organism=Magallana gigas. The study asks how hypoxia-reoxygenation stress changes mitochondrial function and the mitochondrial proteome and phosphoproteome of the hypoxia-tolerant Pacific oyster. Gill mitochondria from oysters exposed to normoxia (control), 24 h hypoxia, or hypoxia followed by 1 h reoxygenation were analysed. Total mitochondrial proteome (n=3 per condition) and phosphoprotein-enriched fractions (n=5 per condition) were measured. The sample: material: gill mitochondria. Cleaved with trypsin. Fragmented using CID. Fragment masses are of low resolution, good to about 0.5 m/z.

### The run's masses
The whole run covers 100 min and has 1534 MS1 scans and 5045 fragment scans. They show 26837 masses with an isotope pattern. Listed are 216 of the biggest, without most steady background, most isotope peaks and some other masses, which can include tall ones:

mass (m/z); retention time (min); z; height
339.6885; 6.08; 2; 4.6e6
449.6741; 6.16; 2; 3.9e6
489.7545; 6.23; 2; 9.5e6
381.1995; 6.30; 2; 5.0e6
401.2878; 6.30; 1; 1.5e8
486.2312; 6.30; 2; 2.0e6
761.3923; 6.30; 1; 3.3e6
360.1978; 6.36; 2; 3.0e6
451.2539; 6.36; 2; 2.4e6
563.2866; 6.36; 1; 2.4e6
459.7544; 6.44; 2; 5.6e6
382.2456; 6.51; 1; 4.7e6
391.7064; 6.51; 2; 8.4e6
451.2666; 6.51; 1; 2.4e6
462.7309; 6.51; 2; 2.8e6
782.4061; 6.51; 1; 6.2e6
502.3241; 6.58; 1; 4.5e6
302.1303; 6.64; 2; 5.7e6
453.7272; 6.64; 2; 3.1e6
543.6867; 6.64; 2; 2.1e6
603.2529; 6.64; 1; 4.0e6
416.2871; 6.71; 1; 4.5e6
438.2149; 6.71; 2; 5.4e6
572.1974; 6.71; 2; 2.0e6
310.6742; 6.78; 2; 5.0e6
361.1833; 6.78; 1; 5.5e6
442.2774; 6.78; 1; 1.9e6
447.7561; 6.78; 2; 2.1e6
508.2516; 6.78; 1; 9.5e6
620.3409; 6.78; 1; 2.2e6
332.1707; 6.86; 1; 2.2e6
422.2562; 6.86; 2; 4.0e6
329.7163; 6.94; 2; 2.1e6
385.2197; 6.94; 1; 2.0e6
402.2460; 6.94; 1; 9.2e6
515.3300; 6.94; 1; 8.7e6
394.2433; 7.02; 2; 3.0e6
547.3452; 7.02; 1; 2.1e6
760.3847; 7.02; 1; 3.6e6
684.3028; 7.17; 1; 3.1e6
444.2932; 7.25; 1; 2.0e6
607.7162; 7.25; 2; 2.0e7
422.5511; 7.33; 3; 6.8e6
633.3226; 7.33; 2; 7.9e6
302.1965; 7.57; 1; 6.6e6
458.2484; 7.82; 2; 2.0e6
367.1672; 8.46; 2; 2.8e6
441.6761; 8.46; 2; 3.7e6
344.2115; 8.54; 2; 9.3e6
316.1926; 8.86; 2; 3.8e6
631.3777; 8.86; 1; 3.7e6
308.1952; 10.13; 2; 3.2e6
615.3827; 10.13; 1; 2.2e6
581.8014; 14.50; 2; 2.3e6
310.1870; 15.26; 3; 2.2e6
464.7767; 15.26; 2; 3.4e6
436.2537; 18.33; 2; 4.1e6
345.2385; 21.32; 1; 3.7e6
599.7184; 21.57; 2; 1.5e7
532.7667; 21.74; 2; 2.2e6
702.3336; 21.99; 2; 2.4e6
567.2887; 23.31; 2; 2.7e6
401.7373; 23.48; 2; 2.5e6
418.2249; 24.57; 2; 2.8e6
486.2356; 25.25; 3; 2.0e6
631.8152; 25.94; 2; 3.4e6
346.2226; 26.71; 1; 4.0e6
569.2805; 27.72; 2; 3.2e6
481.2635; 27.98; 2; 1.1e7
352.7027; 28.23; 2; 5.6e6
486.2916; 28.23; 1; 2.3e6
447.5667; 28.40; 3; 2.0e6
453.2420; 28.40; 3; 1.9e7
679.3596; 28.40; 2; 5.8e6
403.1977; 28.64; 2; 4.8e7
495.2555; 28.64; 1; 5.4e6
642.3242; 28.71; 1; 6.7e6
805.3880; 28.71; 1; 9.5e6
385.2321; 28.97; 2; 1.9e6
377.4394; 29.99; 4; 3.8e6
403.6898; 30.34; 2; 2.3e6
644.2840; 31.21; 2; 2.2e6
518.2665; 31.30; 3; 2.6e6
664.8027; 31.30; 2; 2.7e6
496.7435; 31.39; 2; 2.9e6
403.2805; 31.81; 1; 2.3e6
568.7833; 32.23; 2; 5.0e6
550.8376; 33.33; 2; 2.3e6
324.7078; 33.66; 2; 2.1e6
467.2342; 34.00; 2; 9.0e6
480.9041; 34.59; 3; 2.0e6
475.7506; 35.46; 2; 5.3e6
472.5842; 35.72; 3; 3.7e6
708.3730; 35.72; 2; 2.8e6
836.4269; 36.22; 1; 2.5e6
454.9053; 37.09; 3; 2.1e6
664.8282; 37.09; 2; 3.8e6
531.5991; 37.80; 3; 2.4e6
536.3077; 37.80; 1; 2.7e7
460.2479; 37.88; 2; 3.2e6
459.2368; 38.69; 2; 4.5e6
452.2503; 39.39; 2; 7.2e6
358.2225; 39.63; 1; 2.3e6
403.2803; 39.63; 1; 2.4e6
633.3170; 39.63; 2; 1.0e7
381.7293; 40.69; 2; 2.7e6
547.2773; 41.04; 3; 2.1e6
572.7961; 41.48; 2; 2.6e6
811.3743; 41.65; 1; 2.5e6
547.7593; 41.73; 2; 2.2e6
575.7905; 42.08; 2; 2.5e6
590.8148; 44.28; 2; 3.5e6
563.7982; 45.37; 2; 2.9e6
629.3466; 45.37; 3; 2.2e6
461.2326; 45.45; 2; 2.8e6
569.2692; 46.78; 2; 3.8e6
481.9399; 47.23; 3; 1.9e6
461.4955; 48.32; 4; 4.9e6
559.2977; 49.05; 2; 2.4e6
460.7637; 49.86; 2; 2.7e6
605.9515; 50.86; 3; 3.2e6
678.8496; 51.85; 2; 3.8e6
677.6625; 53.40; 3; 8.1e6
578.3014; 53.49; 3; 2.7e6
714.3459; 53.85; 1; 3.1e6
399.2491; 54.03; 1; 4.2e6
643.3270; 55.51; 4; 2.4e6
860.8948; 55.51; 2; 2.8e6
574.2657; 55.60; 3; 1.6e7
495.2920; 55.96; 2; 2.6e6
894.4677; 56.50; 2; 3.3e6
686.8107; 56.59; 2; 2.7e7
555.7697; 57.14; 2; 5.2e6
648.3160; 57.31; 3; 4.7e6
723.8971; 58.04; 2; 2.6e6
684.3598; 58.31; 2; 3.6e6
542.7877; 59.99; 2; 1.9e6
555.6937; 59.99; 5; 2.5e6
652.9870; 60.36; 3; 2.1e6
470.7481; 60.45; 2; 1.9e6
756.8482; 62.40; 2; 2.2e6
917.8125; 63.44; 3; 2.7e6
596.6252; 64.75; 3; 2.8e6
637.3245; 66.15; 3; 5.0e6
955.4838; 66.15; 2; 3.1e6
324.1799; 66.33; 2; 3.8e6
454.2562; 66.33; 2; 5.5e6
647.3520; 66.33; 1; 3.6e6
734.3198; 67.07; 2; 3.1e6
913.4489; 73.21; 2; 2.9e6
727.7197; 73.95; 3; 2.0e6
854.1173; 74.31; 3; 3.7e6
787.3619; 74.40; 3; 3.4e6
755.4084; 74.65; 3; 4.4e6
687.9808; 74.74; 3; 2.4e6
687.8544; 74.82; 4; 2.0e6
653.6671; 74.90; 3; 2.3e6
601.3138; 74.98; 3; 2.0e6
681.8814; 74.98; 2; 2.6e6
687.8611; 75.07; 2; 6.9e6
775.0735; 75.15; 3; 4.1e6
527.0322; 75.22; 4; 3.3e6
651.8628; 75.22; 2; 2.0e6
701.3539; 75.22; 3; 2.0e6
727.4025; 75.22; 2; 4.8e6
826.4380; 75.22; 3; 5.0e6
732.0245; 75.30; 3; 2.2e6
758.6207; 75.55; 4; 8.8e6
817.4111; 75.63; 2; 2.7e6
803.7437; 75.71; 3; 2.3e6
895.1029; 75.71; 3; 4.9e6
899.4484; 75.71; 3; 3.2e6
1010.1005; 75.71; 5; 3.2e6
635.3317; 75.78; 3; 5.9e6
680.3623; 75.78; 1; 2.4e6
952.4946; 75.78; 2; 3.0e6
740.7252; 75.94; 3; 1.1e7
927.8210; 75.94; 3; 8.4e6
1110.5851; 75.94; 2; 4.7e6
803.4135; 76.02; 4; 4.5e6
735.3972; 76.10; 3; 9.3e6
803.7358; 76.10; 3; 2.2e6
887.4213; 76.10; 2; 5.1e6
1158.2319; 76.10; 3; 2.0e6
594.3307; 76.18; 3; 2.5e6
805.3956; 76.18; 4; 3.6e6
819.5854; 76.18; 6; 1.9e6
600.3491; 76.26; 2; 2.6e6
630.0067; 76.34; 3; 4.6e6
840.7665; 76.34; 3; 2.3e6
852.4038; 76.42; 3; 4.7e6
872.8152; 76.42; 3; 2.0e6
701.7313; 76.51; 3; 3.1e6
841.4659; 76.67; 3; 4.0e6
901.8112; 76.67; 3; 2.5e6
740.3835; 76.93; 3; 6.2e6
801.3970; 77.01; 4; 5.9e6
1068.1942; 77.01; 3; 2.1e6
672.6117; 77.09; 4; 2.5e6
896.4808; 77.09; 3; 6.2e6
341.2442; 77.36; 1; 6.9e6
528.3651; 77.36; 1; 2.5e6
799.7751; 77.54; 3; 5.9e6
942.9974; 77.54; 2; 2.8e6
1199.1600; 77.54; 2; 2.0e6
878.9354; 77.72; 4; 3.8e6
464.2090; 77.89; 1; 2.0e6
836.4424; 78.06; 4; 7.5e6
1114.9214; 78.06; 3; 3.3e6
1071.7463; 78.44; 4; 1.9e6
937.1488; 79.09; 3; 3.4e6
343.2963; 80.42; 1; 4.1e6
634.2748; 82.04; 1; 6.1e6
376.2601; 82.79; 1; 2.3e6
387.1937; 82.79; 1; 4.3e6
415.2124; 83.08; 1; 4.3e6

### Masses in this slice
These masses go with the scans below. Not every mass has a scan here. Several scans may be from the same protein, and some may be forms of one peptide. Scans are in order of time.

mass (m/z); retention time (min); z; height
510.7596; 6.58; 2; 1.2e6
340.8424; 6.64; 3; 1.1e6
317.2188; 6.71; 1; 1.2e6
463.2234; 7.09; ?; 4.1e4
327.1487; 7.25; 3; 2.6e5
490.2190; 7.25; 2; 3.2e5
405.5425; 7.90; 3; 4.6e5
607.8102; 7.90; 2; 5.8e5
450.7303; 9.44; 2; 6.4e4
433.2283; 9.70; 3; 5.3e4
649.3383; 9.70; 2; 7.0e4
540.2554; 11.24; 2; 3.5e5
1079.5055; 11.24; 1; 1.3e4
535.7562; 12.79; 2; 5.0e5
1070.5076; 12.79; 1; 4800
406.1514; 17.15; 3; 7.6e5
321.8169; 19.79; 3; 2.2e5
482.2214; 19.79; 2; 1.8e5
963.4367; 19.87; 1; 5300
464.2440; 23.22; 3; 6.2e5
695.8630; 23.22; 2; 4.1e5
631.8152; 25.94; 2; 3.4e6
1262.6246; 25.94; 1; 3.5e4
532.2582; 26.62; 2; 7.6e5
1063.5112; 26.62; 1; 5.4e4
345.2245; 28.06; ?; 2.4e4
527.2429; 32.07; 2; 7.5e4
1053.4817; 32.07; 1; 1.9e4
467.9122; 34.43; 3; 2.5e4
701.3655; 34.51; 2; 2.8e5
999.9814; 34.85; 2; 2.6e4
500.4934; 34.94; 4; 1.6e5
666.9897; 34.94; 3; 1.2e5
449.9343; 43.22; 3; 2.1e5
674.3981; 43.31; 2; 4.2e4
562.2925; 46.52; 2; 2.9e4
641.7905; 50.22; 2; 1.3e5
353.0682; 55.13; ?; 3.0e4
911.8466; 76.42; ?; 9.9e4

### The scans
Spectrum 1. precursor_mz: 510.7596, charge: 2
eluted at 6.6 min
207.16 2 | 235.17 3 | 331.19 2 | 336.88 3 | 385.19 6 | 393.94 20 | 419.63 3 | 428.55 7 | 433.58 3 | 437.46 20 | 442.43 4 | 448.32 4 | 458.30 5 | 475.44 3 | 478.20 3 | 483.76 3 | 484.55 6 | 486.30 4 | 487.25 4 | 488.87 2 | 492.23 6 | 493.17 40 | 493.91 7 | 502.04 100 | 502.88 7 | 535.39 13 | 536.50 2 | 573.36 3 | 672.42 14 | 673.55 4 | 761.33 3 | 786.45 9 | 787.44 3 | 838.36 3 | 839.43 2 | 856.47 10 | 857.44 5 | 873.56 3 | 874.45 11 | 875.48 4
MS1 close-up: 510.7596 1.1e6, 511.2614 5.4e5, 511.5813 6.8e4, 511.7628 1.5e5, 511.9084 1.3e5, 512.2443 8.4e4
Proposed peptides:
* FSNHSSTIK (confidence 0.99)
From: Uncharacterized protein (A0A8W8M457, Magallana gigas)
Matched peaks:
207.16	a2
235.17	b2
331.19	b3-H2O
336.88	y6++
393.94	y7++
437.46	y8++
448.32	y4
458.30	a4
486.30	b4
502.04	parent-H2O++
535.39	y5
536.50	y5 isotope
573.36	b5
672.42	y6
673.55	y6 isotope
761.33	b7
786.45	y7
787.44	y7 isotope
856.47	b8-H2O or y8-NH3
873.56	y8
874.45	b8
875.48	b8 isotope

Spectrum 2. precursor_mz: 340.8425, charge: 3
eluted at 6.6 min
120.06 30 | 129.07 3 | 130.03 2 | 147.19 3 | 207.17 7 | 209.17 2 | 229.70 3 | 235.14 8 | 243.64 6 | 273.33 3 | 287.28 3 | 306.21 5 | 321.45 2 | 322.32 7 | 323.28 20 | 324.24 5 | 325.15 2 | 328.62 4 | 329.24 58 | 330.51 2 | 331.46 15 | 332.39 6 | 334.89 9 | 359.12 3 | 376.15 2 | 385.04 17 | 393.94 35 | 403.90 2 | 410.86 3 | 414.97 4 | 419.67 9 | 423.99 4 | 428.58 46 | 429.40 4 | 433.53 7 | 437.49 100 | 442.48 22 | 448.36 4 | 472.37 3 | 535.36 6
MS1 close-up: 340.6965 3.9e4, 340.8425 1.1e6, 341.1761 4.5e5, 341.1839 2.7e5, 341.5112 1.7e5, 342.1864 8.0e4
The same neutral mass as scan 1, in a different charge state and at about the same time. Recurring here: scan 1's b2, y4, y5, y7++ and y8++.
Proposed peptides:
* FSNHSSTIK (confidence 0.95)
From: Uncharacterized protein (A0A8W8M457, Magallana gigas)
Matched peaks:
120.06	F immonium
147.19	y1
207.17	a2
235.14	b2
243.64	b4++
287.28	b5++
334.89	parent-H2O+++
393.94	y7++
437.49	y8++
448.36	y4
535.36	y5

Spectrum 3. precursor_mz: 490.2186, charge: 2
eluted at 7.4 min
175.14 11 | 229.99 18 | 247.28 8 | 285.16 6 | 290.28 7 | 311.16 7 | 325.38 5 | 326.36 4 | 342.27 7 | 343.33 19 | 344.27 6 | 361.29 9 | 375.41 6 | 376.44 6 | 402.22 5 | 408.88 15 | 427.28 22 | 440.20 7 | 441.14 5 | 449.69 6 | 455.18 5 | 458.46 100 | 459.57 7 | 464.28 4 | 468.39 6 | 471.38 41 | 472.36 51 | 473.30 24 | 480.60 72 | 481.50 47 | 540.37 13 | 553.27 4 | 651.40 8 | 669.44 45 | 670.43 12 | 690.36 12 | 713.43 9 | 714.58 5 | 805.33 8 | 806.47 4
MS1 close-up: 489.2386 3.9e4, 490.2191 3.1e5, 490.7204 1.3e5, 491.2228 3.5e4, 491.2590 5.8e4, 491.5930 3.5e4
Proposed peptides:
* YM[+15.9949]EIHDR (confidence 0.99)
From: Mitochondrial import inner membrane translocase subunit (A0A8W8KG19, Magallana gigas)
Matched peaks:
175.14	y1
290.28	y2
311.16	b2
408.88	y6++
427.28	y3
440.20	b3
540.37	y4
553.27	b4
651.40	y5-H2O
669.44	y5
670.43	y5 isotope
690.36	b5
805.33	b6
806.47	b6 isotope

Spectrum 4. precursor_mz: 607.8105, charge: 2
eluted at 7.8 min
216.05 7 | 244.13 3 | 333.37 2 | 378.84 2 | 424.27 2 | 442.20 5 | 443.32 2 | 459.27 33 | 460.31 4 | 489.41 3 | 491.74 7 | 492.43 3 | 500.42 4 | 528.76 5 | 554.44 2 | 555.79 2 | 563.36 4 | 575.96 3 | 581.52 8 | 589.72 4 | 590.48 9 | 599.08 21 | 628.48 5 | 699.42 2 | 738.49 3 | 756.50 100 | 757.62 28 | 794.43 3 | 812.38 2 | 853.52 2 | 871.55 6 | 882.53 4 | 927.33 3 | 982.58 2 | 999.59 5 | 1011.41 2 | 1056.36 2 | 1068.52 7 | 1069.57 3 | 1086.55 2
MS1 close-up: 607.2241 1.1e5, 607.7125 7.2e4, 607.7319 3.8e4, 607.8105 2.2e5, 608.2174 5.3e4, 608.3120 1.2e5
Proposed peptides:
* SQQDGPLRGEK (confidence 0.99)
From: Uncharacterized protein (A0A8W8M457, Magallana gigas)
Matched peaks:
216.05	b2
333.37	y3
378.84	y7++
442.20	b4-NH3
443.32	b4-NH3 isotope
459.27	b4
460.31	b4 isotope
489.41	y4
500.42	y9++
599.08	parent-H2O++
699.42	y6
738.49	y7-H2O
756.50	y7
757.62	y7 isotope
853.52	y8-H2O
871.55	y8
882.53	b8
982.58	y9-NH3
999.59	y9
1068.52	b10
1069.57	b10 isotope

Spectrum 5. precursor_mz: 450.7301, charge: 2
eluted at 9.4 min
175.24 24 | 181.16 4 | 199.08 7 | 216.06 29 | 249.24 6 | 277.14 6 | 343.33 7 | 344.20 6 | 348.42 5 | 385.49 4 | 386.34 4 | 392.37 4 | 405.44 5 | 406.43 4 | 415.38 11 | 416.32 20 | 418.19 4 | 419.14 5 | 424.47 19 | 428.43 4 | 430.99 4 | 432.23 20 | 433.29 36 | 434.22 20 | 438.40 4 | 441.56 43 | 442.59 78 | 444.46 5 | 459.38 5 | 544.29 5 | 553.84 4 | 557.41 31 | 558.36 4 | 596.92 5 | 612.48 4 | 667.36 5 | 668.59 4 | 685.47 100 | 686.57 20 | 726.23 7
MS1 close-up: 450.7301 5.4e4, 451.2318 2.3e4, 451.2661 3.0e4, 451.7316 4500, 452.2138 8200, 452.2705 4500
Relative to scan 4, the neutral mass is about 314.16 Da lighter. The peaks in common include scan 4's b2 and b4. Shifted by that mass, divided by the ion's charge: scan 4's y4 to 175.24 (y1 here), y6 to 385.49 (y3 here), y8 to 557.41 (y5 here), y9 to 685.47 (y6 here), y9++ to 343.33 (y6++ here).
Proposed peptides:
* SQQDGPLR (confidence 0.85)
From: Uncharacterized protein (A0A8W8M457, Magallana gigas)
Matched peaks:
175.24	y1
199.08	b2-NH3
216.06	b2
343.33	y6++
344.20	b3
385.49	y3
441.56	parent-H2O++
459.38	b4
557.41	y5
558.36	y5 isotope
667.36	y6-H2O
685.47	y6
686.57	y6 isotope

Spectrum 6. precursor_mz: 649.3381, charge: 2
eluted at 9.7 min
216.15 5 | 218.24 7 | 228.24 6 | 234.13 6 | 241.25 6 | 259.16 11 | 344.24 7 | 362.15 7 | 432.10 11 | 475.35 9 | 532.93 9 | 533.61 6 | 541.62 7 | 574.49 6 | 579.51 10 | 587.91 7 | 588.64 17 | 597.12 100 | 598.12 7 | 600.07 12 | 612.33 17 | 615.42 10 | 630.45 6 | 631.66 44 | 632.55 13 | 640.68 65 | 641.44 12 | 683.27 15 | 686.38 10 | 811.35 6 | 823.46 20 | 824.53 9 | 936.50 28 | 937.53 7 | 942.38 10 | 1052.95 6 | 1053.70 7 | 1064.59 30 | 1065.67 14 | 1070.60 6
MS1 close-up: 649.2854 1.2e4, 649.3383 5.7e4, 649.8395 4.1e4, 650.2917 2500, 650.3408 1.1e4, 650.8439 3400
Proposed peptides:
* VKQMQAHLQQS (confidence 0.99)
From: Mitochondrial import inner membrane translocase subunit (A0A8W8KG19, Magallana gigas)
Matched peaks:
216.15	y2-H2O
228.24	b2
234.13	y2
344.24	y3-H2O
362.15	y3
475.35	y4
532.93	b9++
597.12	b10++
600.07	y10++
612.33	y5
615.42	b5
640.68	parent-H2O++
683.27	y6
686.38	b6
811.35	y7
823.46	b7
824.53	b7 isotope
936.50	b8
937.53	b8 isotope
942.38	y8
1064.59	b9
1065.67	b9 isotope
1070.60	y9

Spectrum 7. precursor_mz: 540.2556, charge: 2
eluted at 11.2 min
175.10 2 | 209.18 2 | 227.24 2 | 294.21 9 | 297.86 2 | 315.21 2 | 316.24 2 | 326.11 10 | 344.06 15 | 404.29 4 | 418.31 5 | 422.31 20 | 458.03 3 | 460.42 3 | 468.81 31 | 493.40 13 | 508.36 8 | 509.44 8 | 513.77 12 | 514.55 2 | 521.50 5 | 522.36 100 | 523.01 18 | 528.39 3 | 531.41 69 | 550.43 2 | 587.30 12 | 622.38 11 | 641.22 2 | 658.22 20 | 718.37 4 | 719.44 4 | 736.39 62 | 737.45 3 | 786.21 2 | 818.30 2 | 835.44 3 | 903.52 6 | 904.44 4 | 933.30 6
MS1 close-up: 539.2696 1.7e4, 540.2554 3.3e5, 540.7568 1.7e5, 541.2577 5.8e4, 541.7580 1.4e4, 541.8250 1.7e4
Proposed peptides:
* [+42.0106]-TTVNEAQM[+15.9949]K (confidence 0.99)
From: Mitochondrial import inner membrane translocase subunit (A0A8W8KG19, Magallana gigas)
Matched peaks:
227.24	b2-H2O
294.21	y2
326.11	b3-H2O
344.06	b3
404.29	y3-H2O
418.31	y7++
422.31	y3
468.81	y8++
493.40	y4
531.41	parent-H2O++
587.30	b5
622.38	y5
641.22	b6-NH3
658.22	b6
718.37	y6-H2O
736.39	y6
737.45	y6 isotope
835.44	y7
933.30	b8

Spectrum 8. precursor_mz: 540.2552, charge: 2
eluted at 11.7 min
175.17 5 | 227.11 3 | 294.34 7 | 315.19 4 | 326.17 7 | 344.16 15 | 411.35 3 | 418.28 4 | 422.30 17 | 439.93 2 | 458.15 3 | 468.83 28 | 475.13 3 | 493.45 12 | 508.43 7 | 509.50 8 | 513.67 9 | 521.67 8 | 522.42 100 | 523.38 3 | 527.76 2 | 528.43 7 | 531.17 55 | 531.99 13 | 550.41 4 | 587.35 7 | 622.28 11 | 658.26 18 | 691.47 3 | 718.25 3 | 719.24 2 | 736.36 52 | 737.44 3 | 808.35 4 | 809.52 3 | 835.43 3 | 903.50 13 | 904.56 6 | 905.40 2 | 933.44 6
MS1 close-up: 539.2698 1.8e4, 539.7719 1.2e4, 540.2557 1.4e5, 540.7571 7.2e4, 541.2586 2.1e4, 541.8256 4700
Same precursor as scan 7. Shared peaks include scan 7's y2, y3, y4, y5, y6, y7, y7++ and y8++.
Proposed peptides:
* [+42.0106]-TTVNEAQM[+15.9949]K (confidence 0.99)
From: Mitochondrial import inner membrane translocase subunit (A0A8W8KG19, Magallana gigas)
Matched peaks:
227.11	b2-H2O
294.34	y2
326.17	b3-H2O
344.16	b3
418.28	y7++
422.30	y3
458.15	b4
468.83	y8++
493.45	y4
531.17	parent-H2O++
587.35	b5
622.28	y5
658.26	b6
718.25	y6-H2O
736.36	y6
737.44	y6 isotope
835.43	y7
933.44	b8

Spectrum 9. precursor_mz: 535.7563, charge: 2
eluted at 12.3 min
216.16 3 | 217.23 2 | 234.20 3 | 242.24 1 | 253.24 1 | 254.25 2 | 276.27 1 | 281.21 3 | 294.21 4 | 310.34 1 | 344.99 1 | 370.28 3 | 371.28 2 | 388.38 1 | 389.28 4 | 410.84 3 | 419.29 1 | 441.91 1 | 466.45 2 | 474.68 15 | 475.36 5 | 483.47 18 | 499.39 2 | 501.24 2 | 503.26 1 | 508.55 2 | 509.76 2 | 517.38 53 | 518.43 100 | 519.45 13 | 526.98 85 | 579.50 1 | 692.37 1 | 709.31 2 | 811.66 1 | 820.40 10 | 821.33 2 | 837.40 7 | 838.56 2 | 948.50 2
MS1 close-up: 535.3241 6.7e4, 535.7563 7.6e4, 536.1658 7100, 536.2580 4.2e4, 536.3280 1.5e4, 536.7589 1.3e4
Against scan 6, this peptide measures about 227.16 Da lighter. The peaks in common include that scan's y2 and y4. Shifted by that mass, divided by the ion's charge: that scan's b9 to 837.40 (b7 here), b10++ to 483.47 (b8++ here).
Proposed peptides:
* QMQAHLQQS (confidence 0.99)
From: Mitochondrial import inner membrane translocase subunit (A0A8W8KG19, Magallana gigas)
Matched peaks:
216.16	y2-H2O
234.20	y2
370.28	b3-H2O
474.68	b8-H2O++ or b8-NH3++
475.36	y4
483.47	b8++
526.98	parent-H2O++
820.40	b7-NH3
821.33	b7-NH3 isotope
837.40	b7
838.56	b7 isotope
948.50	b8-NH3

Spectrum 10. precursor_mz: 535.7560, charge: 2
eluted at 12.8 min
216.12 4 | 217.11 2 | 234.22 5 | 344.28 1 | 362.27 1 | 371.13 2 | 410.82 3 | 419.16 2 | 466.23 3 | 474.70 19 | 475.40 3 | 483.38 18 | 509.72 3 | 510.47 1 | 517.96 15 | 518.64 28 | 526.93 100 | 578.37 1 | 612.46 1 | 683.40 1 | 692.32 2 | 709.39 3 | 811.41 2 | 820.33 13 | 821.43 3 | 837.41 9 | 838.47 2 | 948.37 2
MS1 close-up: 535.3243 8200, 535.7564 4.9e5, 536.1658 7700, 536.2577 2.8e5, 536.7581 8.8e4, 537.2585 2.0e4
The same precursor as scan 9 and at about the same time. Shared peaks include that scan's b7, b8++, y2 and y4.
Proposed peptides:
* QMQAHLQQS (confidence 0.99)
From: Mitochondrial import inner membrane translocase subunit (A0A8W8KG19, Magallana gigas)
Matched peaks:
216.12	y2-H2O
234.22	y2
362.27	y3
371.13	b3-NH3
475.40	y4
483.38	b8++
526.93	parent-H2O++
692.32	b6-NH3
709.39	b6
820.33	b7-NH3
821.43	b7-NH3 isotope
837.41	b7
838.47	b7 isotope
948.37	b8-NH3

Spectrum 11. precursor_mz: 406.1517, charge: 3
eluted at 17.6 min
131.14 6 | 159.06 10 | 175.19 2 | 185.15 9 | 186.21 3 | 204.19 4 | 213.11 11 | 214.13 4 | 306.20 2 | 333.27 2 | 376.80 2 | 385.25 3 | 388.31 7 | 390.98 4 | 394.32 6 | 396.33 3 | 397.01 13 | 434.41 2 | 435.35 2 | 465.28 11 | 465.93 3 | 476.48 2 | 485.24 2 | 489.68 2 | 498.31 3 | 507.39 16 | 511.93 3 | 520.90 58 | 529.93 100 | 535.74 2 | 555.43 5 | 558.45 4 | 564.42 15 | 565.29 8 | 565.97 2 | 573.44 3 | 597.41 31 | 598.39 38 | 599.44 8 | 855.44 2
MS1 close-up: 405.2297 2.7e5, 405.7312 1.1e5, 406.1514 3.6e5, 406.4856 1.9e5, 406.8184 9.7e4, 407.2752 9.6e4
Proposed peptides: unknown

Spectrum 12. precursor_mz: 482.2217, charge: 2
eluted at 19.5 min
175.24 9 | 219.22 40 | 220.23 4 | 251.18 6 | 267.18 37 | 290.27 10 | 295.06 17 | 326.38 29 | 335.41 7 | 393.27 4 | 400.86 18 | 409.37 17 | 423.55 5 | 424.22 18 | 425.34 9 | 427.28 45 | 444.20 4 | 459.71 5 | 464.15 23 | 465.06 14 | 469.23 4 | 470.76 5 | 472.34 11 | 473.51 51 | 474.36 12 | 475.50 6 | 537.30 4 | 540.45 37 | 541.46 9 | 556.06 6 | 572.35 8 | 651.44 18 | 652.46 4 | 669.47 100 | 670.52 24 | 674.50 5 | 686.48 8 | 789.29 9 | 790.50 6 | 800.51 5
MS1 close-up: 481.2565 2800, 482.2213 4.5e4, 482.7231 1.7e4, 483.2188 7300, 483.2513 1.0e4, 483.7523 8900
Compared with scan 3, the neutral mass is about 15.99 Da lighter. Shared peaks include scan 3's y1, y2, y3, y4 and y5. Moved by the same mass: scan 3's b2 to 295.06, b3 to 424.22, b4 to 537.30, b5 to 674.50, b6 to 789.29.
Proposed peptides:
* YMEIHDR (confidence 0.99)
From: Mitochondrial import inner membrane translocase subunit (A0A8W8KG19, Magallana gigas)
Matched peaks:
175.24	y1
267.18	a2
290.27	y2
295.06	b2
326.38	y5-H2O++
335.41	y5++
400.86	y6++
409.37	y3-H2O
424.22	b3
427.28	y3
473.51	parent-H2O++
537.30	b4
540.45	y4
541.46	y4 isotope
651.44	y5-H2O
669.47	y5
670.52	y5 isotope
674.50	b5
789.29	b6
800.51	y6

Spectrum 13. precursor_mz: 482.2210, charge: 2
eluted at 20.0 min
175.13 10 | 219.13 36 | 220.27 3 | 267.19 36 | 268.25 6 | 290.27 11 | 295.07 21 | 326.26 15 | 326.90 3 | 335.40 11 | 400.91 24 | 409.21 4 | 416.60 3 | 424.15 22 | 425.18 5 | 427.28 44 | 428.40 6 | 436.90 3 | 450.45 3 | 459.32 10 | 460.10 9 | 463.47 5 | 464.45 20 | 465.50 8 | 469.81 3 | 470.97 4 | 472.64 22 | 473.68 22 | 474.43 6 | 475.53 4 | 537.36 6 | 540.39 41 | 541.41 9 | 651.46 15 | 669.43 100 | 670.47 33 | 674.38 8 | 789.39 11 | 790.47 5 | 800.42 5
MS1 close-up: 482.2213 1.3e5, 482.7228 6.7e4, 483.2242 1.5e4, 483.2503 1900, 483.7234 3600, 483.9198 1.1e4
The same precursor as scan 12 and at about the same time. Recurring here: that scan's y1, y2, y3, y4, y5, y5++, y6 and y6++.
Proposed peptides:
* YMEIHDR (confidence 0.99)
From: Mitochondrial import inner membrane translocase subunit (A0A8W8KG19, Magallana gigas)
Matched peaks:
175.13	y1
267.19	a2
290.27	y2
295.07	b2
326.26	y5-H2O++
335.40	y5++
400.91	y6++
409.21	y3-H2O
424.15	b3
425.18	b3 isotope
427.28	y3
428.40	y3 isotope
537.36	b4
540.39	y4
541.41	y4 isotope
651.46	y5-H2O
669.43	y5
670.47	y5 isotope
674.38	b5
789.39	b6
790.47	b6 isotope
800.42	y6

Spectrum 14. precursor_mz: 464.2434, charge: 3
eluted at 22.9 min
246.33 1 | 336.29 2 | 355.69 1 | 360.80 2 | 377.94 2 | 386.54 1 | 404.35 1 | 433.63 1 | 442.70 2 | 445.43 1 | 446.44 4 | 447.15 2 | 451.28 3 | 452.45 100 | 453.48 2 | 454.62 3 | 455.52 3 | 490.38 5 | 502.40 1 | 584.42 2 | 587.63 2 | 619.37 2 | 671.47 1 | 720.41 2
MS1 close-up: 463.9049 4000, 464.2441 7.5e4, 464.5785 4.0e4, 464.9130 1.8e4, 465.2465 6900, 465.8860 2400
Proposed peptides:
* KLTQLSTEDEAR (confidence 0.90)
From: Mitochondrial import inner membrane translocase subunit (A0A8W8KG19, Magallana gigas)
Matched peaks:
336.29	b6++
451.28	b8++
490.38	y4
619.37	y5
671.47	b6
720.41	y6

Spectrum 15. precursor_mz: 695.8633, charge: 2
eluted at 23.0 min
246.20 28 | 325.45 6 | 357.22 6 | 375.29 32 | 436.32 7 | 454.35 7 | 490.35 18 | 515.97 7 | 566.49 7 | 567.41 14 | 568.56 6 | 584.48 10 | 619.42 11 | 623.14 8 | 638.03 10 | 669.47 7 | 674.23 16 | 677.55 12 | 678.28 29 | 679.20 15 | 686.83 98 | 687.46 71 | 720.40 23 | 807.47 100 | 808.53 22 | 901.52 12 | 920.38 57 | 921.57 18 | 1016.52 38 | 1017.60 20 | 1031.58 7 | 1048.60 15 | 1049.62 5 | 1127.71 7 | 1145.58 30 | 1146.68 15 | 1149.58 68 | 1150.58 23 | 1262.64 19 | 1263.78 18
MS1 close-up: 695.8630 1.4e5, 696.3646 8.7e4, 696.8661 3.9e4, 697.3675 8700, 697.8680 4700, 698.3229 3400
The same neutral mass as scan 14, at another charge and at about the same time. Recurring here: that scan's y4, y5 and y6.
Proposed peptides:
* KLTQLSTEDEAR (confidence 0.99)
From: Mitochondrial import inner membrane translocase subunit (A0A8W8KG19, Magallana gigas)
Matched peaks:
246.20	y2
325.45	b3-H2O
357.22	y3-H2O
375.29	y3
454.35	b4-NH3
490.35	y4
515.97	y9-H2O++
566.49	b5-H2O
567.41	b5-NH3
568.56	b5-NH3 isotope
584.48	b5
619.42	y5
686.83	parent-H2O++
720.40	y6
807.47	y7
808.53	y7 isotope
901.52	b8
920.38	y8
921.57	y8 isotope
1016.52	b9
1017.60	b9 isotope
1031.58	y9-NH3
1048.60	y9
1049.62	y9 isotope
1127.71	b10-H2O
1145.58	b10
1146.68	b10 isotope
1149.58	y10
1150.58	y10 isotope
1262.64	y11
1263.78	y11 isotope

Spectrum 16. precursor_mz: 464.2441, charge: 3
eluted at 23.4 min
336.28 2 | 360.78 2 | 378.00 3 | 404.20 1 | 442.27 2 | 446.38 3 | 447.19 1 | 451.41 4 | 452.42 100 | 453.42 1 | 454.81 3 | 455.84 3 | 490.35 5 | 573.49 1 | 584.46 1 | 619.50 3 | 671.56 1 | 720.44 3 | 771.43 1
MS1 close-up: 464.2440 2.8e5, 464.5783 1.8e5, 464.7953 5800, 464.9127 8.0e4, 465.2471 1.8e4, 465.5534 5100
The same neutral mass as scan 15, at another charge and at about the same time. The peaks in common include that scan's b5, y4, y5 and y6.
Proposed peptides:
* KLTQLSTEDEAR (confidence 0.90)
From: Mitochondrial import inner membrane translocase subunit (A0A8W8KG19, Magallana gigas)
Matched peaks:
360.78	y6++
378.00	b7-H2O++
451.41	b8++
490.35	y4
584.46	b5
619.50	y5
720.44	y6

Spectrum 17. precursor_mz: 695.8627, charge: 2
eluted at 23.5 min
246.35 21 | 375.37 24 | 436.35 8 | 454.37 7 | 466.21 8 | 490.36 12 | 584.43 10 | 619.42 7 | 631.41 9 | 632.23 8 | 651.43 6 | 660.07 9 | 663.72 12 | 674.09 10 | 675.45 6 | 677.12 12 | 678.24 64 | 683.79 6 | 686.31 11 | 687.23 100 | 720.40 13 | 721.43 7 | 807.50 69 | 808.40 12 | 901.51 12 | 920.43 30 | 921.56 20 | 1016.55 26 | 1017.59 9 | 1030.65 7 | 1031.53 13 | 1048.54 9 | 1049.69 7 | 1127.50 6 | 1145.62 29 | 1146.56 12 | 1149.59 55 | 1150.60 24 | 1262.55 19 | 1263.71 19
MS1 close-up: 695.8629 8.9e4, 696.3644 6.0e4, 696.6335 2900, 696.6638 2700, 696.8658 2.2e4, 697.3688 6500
Same neutral mass as scan 16, in a different charge state and at about the same time. Recurring here: scan 16's b5, y4, y5 and y6.
Proposed peptides:
* KLTQLSTEDEAR (confidence 0.99)
From: Mitochondrial import inner membrane translocase subunit (A0A8W8KG19, Magallana gigas)
Matched peaks:
246.35	y2
375.37	y3
454.37	b4-NH3
490.36	y4
584.43	b5
619.42	y5
687.23	parent-H2O++
720.40	y6
721.43	y6 isotope
807.50	y7
808.40	y7 isotope
901.51	b8
920.43	y8
921.56	y8 isotope
1016.55	b9
1017.59	b9 isotope
1030.65	y9-H2O
1031.53	y9-NH3
1048.54	y9
1049.69	y9 isotope
1127.50	b10-H2O
1145.62	b10
1146.56	b10 isotope
1149.59	y10
1150.60	y10 isotope
1262.55	y11
1263.71	y11 isotope

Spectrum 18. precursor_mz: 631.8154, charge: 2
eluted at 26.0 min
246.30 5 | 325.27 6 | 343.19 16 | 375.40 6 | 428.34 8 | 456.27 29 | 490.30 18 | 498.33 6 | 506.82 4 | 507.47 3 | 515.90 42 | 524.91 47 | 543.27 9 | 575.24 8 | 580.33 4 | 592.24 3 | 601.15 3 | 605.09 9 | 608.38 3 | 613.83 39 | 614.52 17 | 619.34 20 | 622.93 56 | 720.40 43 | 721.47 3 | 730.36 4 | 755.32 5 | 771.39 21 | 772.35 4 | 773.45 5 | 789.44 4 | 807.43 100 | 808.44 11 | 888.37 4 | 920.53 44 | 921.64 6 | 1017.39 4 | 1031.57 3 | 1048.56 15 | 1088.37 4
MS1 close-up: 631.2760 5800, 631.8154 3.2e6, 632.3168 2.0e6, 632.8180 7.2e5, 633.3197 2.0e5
Against scan 14, this peptide measures about 128.09 Da lighter. Shared peaks include that scan's y4, y5 and y6. Shifted by that mass: scan 14's b6 to 543.27 (b5 here).
Proposed peptides:
* LTQLSTEDEAR (confidence 0.99)
From: Mitochondrial import inner membrane translocase subunit (A0A8W8KG19, Magallana gigas)
Matched peaks:
246.30	y2
325.27	b3-H2O
343.19	b3
375.40	y3
428.34	a4
456.27	b4
490.30	y4
515.90	y9-H2O++
524.91	y9++
543.27	b5
575.24	y10++
619.34	y5
622.93	parent-H2O++
720.40	y6
721.47	y6 isotope
773.45	b7
789.44	y7-H2O
807.43	y7
808.44	y7 isotope
888.37	b8
920.53	y8
921.64	y8 isotope
1031.57	y9-NH3
1048.56	y9

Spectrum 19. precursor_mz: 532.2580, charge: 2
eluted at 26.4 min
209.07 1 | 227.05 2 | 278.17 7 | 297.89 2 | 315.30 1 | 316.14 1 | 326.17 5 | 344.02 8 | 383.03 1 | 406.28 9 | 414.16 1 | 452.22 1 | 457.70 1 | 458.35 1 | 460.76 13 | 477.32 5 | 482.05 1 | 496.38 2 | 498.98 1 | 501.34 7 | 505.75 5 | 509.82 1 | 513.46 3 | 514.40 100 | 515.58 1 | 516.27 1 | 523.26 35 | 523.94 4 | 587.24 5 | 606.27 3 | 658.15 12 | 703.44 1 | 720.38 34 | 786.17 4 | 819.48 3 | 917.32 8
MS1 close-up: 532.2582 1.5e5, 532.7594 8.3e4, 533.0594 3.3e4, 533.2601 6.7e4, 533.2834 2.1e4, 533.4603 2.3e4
Compared with scan 8, this peptide measures about 15.99 Da lighter. Recurring here: that scan's b3, b5 and b6. Shifted by that mass: scan 8's b8 to 917.32, y2 to 278.17, y3 to 406.28, y4 to 477.32, y5 to 606.27.
Proposed peptides:
* [+42.0106]-TTVNEAQMK (confidence 0.99)
From: Mitochondrial import inner membrane translocase subunit (A0A8W8KG19, Magallana gigas)
Matched peaks:
278.17	y2
326.17	b3-H2O
344.02	b3
406.28	y3
460.76	y8++
477.32	y4
523.26	parent-H2O++
587.24	b5
606.27	y5
658.15	b6
720.38	y6
786.17	b7
819.48	y7
917.32	b8

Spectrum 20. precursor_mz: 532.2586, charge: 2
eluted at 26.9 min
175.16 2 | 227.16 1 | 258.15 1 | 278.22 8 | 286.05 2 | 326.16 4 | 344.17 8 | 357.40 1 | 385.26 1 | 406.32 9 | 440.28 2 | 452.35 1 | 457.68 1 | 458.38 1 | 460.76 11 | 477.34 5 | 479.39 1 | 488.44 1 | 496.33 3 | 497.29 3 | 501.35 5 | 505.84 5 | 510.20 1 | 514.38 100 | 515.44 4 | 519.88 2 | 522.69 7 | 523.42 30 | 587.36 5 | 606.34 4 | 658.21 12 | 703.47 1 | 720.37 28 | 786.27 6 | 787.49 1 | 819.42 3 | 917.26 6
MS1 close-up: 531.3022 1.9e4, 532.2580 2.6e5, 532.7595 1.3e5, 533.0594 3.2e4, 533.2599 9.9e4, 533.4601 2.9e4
The same precursor as scan 19 and at about the same time. Recurring here: that scan's b8, y2, y3, y4, y5, y6, y7 and y8++.
Proposed peptides:
* [+42.0106]-TTVNEAQMK (confidence 0.99)
From: Mitochondrial import inner membrane translocase subunit (A0A8W8KG19, Magallana gigas)
Matched peaks:
278.22	y2
326.16	b3-H2O
344.17	b3
406.32	y3
460.76	y8++
477.34	y4
523.42	parent-H2O++
587.36	b5
606.34	y5
658.21	b6
720.37	y6
786.27	b7
819.42	y7
917.26	b8

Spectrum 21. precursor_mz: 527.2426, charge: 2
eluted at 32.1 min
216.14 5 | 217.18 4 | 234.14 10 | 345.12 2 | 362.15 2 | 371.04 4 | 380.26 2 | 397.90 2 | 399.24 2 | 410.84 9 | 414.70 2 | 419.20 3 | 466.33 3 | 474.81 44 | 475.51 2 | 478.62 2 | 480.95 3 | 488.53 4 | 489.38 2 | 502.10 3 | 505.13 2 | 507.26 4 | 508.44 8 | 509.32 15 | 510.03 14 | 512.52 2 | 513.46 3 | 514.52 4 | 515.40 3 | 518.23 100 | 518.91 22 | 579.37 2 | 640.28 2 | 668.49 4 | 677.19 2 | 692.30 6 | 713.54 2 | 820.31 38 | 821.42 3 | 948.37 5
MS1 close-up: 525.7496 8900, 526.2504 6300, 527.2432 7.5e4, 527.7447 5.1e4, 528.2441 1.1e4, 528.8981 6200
Relative to scan 10, the neutral mass is about 17.03 Da lighter. Recurring here: that scan's y2 and y3. Moved by the same mass, divided by the ion's charge: that scan's b6 to 692.30, b7 to 820.31, b8++ to 474.81.
Proposed peptides:
* [-17.0265]-QMQAHLQQS (confidence 0.95)
From: Mitochondrial import inner membrane translocase subunit (A0A8W8KG19, Magallana gigas)
Matched peaks:
234.14	y2
345.12	y3-NH3
362.15	y3
371.04	b3
410.84	b7++
474.81	b8++
518.23	parent-H2O++
518.91	parent-NH3++
692.30	b6
820.31	b7
821.42	b7 isotope
948.37	b8

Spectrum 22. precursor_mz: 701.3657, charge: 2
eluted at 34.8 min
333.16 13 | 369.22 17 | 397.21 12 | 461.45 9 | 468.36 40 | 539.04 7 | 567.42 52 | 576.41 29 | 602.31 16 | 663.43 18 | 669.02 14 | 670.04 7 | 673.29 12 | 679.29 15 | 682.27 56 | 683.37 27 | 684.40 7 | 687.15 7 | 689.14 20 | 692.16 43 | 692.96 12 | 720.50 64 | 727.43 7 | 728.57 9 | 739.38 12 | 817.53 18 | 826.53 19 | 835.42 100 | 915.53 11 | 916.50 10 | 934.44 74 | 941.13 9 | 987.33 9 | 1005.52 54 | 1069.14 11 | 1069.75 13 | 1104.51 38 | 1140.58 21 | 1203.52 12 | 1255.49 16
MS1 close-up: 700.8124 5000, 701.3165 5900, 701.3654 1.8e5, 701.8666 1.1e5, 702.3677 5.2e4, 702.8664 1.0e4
Proposed peptides:
* VVVVAVDGSDQADK (confidence 0.99)
From: UspA domain-containing protein (A0A8W8LQ90, Magallana gigas)
Matched peaks:
333.16	y3
369.22	a4
397.21	b4
461.45	y4
468.36	b5
567.42	b6
576.41	y5
602.31	y12++
663.43	y6
682.27	b7
683.37	b7 isotope
692.16	parent-H2O++
720.50	y7
739.38	b8
826.53	b9
835.42	y8
934.44	y9
1005.52	y10
1069.75	b11
1104.51	y11
1140.58	b12
1203.52	y12
1255.49	b13

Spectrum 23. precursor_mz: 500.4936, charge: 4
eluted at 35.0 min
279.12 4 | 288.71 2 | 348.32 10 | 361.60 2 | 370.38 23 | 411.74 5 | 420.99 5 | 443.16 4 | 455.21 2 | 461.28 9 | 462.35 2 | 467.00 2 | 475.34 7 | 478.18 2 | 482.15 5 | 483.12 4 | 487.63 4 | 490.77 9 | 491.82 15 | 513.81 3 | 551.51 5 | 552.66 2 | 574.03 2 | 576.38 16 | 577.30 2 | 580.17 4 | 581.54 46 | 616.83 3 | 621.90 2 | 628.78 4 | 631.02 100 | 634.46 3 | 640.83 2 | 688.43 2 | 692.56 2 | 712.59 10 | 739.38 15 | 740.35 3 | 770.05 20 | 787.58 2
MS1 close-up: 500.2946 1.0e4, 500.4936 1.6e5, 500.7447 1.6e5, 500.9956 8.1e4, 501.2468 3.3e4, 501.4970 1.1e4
Proposed peptides:
* GIHGEHTESVGGVYDISNK (confidence 0.99)
From: Arginine kinase (A0A8W8JJL1, Magallana gigas)
Matched peaks:
348.32	y3
370.38	y6++
461.28	y4
462.35	y4 isotope
576.38	y5
577.30	y5 isotope
581.54	b12++
631.02	b13++
634.46	y12++
712.59	b14++
739.38	y6
740.35	y6 isotope
770.05	b15++

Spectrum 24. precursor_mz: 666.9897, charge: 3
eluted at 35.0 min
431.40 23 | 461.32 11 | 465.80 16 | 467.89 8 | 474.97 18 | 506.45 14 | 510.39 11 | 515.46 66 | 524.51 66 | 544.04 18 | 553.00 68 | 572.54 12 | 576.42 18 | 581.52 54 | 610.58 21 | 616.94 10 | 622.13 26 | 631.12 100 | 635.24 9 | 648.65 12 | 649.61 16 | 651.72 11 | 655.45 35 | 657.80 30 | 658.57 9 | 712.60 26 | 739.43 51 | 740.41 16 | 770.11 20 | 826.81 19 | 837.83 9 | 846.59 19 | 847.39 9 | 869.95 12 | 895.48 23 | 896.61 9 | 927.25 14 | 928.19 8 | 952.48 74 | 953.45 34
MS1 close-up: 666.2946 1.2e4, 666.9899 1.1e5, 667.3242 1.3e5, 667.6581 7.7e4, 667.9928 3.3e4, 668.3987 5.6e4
The same neutral mass as scan 23, in a different charge state and at about the same time. The peaks in common include scan 23's b12++, b13++, b14++, b15++, y4, y5 and y6.
Proposed peptides:
* GIHGEHTESVGGVYDISNK (confidence 0.99)
From: Arginine kinase (A0A8W8JJL1, Magallana gigas)
Matched peaks:
431.40	b8++
461.32	y4
465.80	b9-H2O++
474.97	b9++
515.46	b10-H2O++
524.51	b10++
553.00	b11++
576.42	y5
581.52	b12++
631.12	b13++
712.60	b14++
739.43	y6
740.41	y6 isotope
770.11	b15++
846.59	y16++
869.95	b17++
895.48	y8
896.61	y8 isotope
927.25	b18++
952.48	y9
953.45	y9 isotope

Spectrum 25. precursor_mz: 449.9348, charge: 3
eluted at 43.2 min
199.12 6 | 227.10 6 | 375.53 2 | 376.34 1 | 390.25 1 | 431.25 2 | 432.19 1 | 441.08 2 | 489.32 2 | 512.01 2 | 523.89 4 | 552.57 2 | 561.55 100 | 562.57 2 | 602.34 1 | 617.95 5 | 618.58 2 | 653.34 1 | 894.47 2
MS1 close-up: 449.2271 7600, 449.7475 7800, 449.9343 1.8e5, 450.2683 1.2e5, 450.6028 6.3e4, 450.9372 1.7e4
Proposed peptides:
* LIVKYELVNEK (confidence 0.99)
From: Syntaxin-5 (CGI_10010550, K1QBE2, Magallana gigas)
Matched peaks:
199.12	a2
227.10	b2
390.25	y3
489.32	y4
552.57	y9-H2O++
561.55	y9++
602.34	y5
617.95	y10++
894.47	y7

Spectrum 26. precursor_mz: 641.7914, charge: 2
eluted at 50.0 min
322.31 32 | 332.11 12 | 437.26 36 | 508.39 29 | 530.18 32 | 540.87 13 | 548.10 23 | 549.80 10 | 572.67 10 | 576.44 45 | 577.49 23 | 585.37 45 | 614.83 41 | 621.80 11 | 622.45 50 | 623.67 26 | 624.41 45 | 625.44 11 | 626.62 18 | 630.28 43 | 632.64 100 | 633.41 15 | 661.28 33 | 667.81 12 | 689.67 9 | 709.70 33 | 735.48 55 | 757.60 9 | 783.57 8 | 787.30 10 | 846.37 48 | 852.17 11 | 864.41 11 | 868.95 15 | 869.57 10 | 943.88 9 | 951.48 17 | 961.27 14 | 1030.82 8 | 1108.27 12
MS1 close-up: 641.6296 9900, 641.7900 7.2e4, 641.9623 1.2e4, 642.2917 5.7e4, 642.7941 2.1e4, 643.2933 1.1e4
Proposed peptides:
* [+42.0106]-AAM[+15.9949]SELNADFR (confidence 0.99)
From: Uncharacterized protein (A0A8W8M457, Magallana gigas)
Matched peaks:
322.31	y2
332.11	b3
437.26	y3
508.39	y4
530.18	b5-H2O
548.10	b5
549.80	y9++
585.37	y10++
622.45	y5
632.64	parent-H2O++
661.28	b6
735.48	y6
846.37	b8
864.41	y7
951.48	y8
961.27	b9
1108.27	b10

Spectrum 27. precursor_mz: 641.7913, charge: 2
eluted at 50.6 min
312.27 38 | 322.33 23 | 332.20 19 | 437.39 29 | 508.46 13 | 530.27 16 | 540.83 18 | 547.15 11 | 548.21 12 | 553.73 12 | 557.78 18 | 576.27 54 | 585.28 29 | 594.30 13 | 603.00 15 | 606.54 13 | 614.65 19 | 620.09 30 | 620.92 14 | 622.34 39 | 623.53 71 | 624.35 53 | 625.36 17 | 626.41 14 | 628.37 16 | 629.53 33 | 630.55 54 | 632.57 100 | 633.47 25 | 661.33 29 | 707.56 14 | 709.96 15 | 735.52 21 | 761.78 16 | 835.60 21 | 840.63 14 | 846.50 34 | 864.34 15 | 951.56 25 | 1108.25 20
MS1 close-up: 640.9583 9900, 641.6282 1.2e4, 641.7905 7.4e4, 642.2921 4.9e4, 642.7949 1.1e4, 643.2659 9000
The same precursor as scan 26. The peaks in common include that scan's b8, y2, y3, y4, y5, y6, y8 and y10++.
Proposed peptides:
* [+42.0106]-AAM[+15.9949]SELNADFR (confidence 0.99)
From: Uncharacterized protein (A0A8W8M457, Magallana gigas)
Matched peaks:
322.33	y2
332.20	b3
437.39	y3
508.46	y4
530.27	b5-H2O
548.21	b5
585.28	y10++
622.34	y5
632.57	parent-H2O++
661.33	b6
735.52	y6
846.50	b8
951.56	y8

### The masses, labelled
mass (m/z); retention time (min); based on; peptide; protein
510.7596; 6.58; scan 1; FSNHSSTIK; Uncharacterized protein (A0A8W8M457)
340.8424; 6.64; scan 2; FSNHSSTIK; Uncharacterized protein (A0A8W8M457)
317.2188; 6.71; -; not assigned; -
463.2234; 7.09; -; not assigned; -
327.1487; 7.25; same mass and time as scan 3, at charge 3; YM[+15.9949]EIHDR; Mitochondrial import inner membrane translocase subunit (A0A8W8KG19)
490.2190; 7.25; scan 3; YM[+15.9949]EIHDR; Mitochondrial import inner membrane translocase subunit (A0A8W8KG19)
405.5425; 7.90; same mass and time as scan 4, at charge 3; SQQDGPLRGEK; Uncharacterized protein (A0A8W8M457)
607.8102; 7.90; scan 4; SQQDGPLRGEK; Uncharacterized protein (A0A8W8M457)
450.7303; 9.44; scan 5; SQQDGPLR; Uncharacterized protein (A0A8W8M457)
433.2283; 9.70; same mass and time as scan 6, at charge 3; VKQMQAHLQQS; Mitochondrial import inner membrane translocase subunit (A0A8W8KG19)
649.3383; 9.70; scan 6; VKQMQAHLQQS; Mitochondrial import inner membrane translocase subunit (A0A8W8KG19)
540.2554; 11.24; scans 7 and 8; [+42.0106]-TTVNEAQM[+15.9949]K; Mitochondrial import inner membrane translocase subunit (A0A8W8KG19)
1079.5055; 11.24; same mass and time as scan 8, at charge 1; [+42.0106]-TTVNEAQM[+15.9949]K; Mitochondrial import inner membrane translocase subunit (A0A8W8KG19)
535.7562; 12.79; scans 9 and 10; QMQAHLQQS; Mitochondrial import inner membrane translocase subunit (A0A8W8KG19)
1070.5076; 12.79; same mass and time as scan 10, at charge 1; QMQAHLQQS; Mitochondrial import inner membrane translocase subunit (A0A8W8KG19)
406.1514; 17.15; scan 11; not assigned; -
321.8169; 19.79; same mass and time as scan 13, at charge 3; YMEIHDR; Mitochondrial import inner membrane translocase subunit (A0A8W8KG19)
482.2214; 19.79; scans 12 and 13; YMEIHDR; Mitochondrial import inner membrane translocase subunit (A0A8W8KG19)
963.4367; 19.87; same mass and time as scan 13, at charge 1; YMEIHDR; Mitochondrial import inner membrane translocase subunit (A0A8W8KG19)
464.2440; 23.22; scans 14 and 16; KLTQLSTEDEAR; Mitochondrial import inner membrane translocase subunit (A0A8W8KG19)
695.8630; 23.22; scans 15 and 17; KLTQLSTEDEAR; Mitochondrial import inner membrane translocase subunit (A0A8W8KG19)
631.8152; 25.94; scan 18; LTQLSTEDEAR; Mitochondrial import inner membrane translocase subunit (A0A8W8KG19)
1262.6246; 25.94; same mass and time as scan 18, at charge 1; LTQLSTEDEAR; Mitochondrial import inner membrane translocase subunit (A0A8W8KG19)
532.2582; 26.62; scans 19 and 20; [+42.0106]-TTVNEAQMK; Mitochondrial import inner membrane translocase subunit (A0A8W8KG19)
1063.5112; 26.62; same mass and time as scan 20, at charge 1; [+42.0106]-TTVNEAQMK; Mitochondrial import inner membrane translocase subunit (A0A8W8KG19)
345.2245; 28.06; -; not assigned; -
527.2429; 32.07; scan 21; [-17.0265]-QMQAHLQQS; Mitochondrial import inner membrane translocase subunit (A0A8W8KG19)
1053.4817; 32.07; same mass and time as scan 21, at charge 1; [-17.0265]-QMQAHLQQS; Mitochondrial import inner membrane translocase subunit (A0A8W8KG19)
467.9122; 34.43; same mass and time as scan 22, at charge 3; VVVVAVDGSDQADK; UspA domain-containing protein (A0A8W8LQ90)
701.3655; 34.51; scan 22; VVVVAVDGSDQADK; UspA domain-containing protein (A0A8W8LQ90)
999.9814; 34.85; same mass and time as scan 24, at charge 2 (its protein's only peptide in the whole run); GIHGEHTESVGGVYDISNK; Arginine kinase (A0A8W8JJL1) (rests on one peptide)
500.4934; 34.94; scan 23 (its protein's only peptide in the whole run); GIHGEHTESVGGVYDISNK; Arginine kinase (A0A8W8JJL1) (rests on one peptide)
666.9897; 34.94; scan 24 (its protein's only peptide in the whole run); GIHGEHTESVGGVYDISNK; Arginine kinase (A0A8W8JJL1) (rests on one peptide)
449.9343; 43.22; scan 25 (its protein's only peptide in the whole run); LIVKYELVNEK; Syntaxin-5 (K1QBE2) (rests on one peptide)
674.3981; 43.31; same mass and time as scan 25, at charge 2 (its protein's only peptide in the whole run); LIVKYELVNEK; Syntaxin-5 (K1QBE2) (rests on one peptide)
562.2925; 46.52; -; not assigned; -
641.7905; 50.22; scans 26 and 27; [+42.0106]-AAM[+15.9949]SELNADFR; Uncharacterized protein (A0A8W8M457)
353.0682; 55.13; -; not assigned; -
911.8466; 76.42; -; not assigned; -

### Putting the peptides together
- Scans 1, 2, 4, 5, 26 and 27: 4 peptides of Uncharacterized protein (A0A8W8M457, Magallana gigas). These scans cover residues 41-51 and 66-85 of its 146 residues.
- Scans 3, 6, 7, 8, 9, 10, 12, 13, 14, 15, 16, 17, 18, 19, 20 and 21: 6 peptides of Mitochondrial import inner membrane translocase subunit (A0A8W8KG19, Magallana gigas). These scans cover residues 2-10, 60-66 and 70-92 of its 92 residues.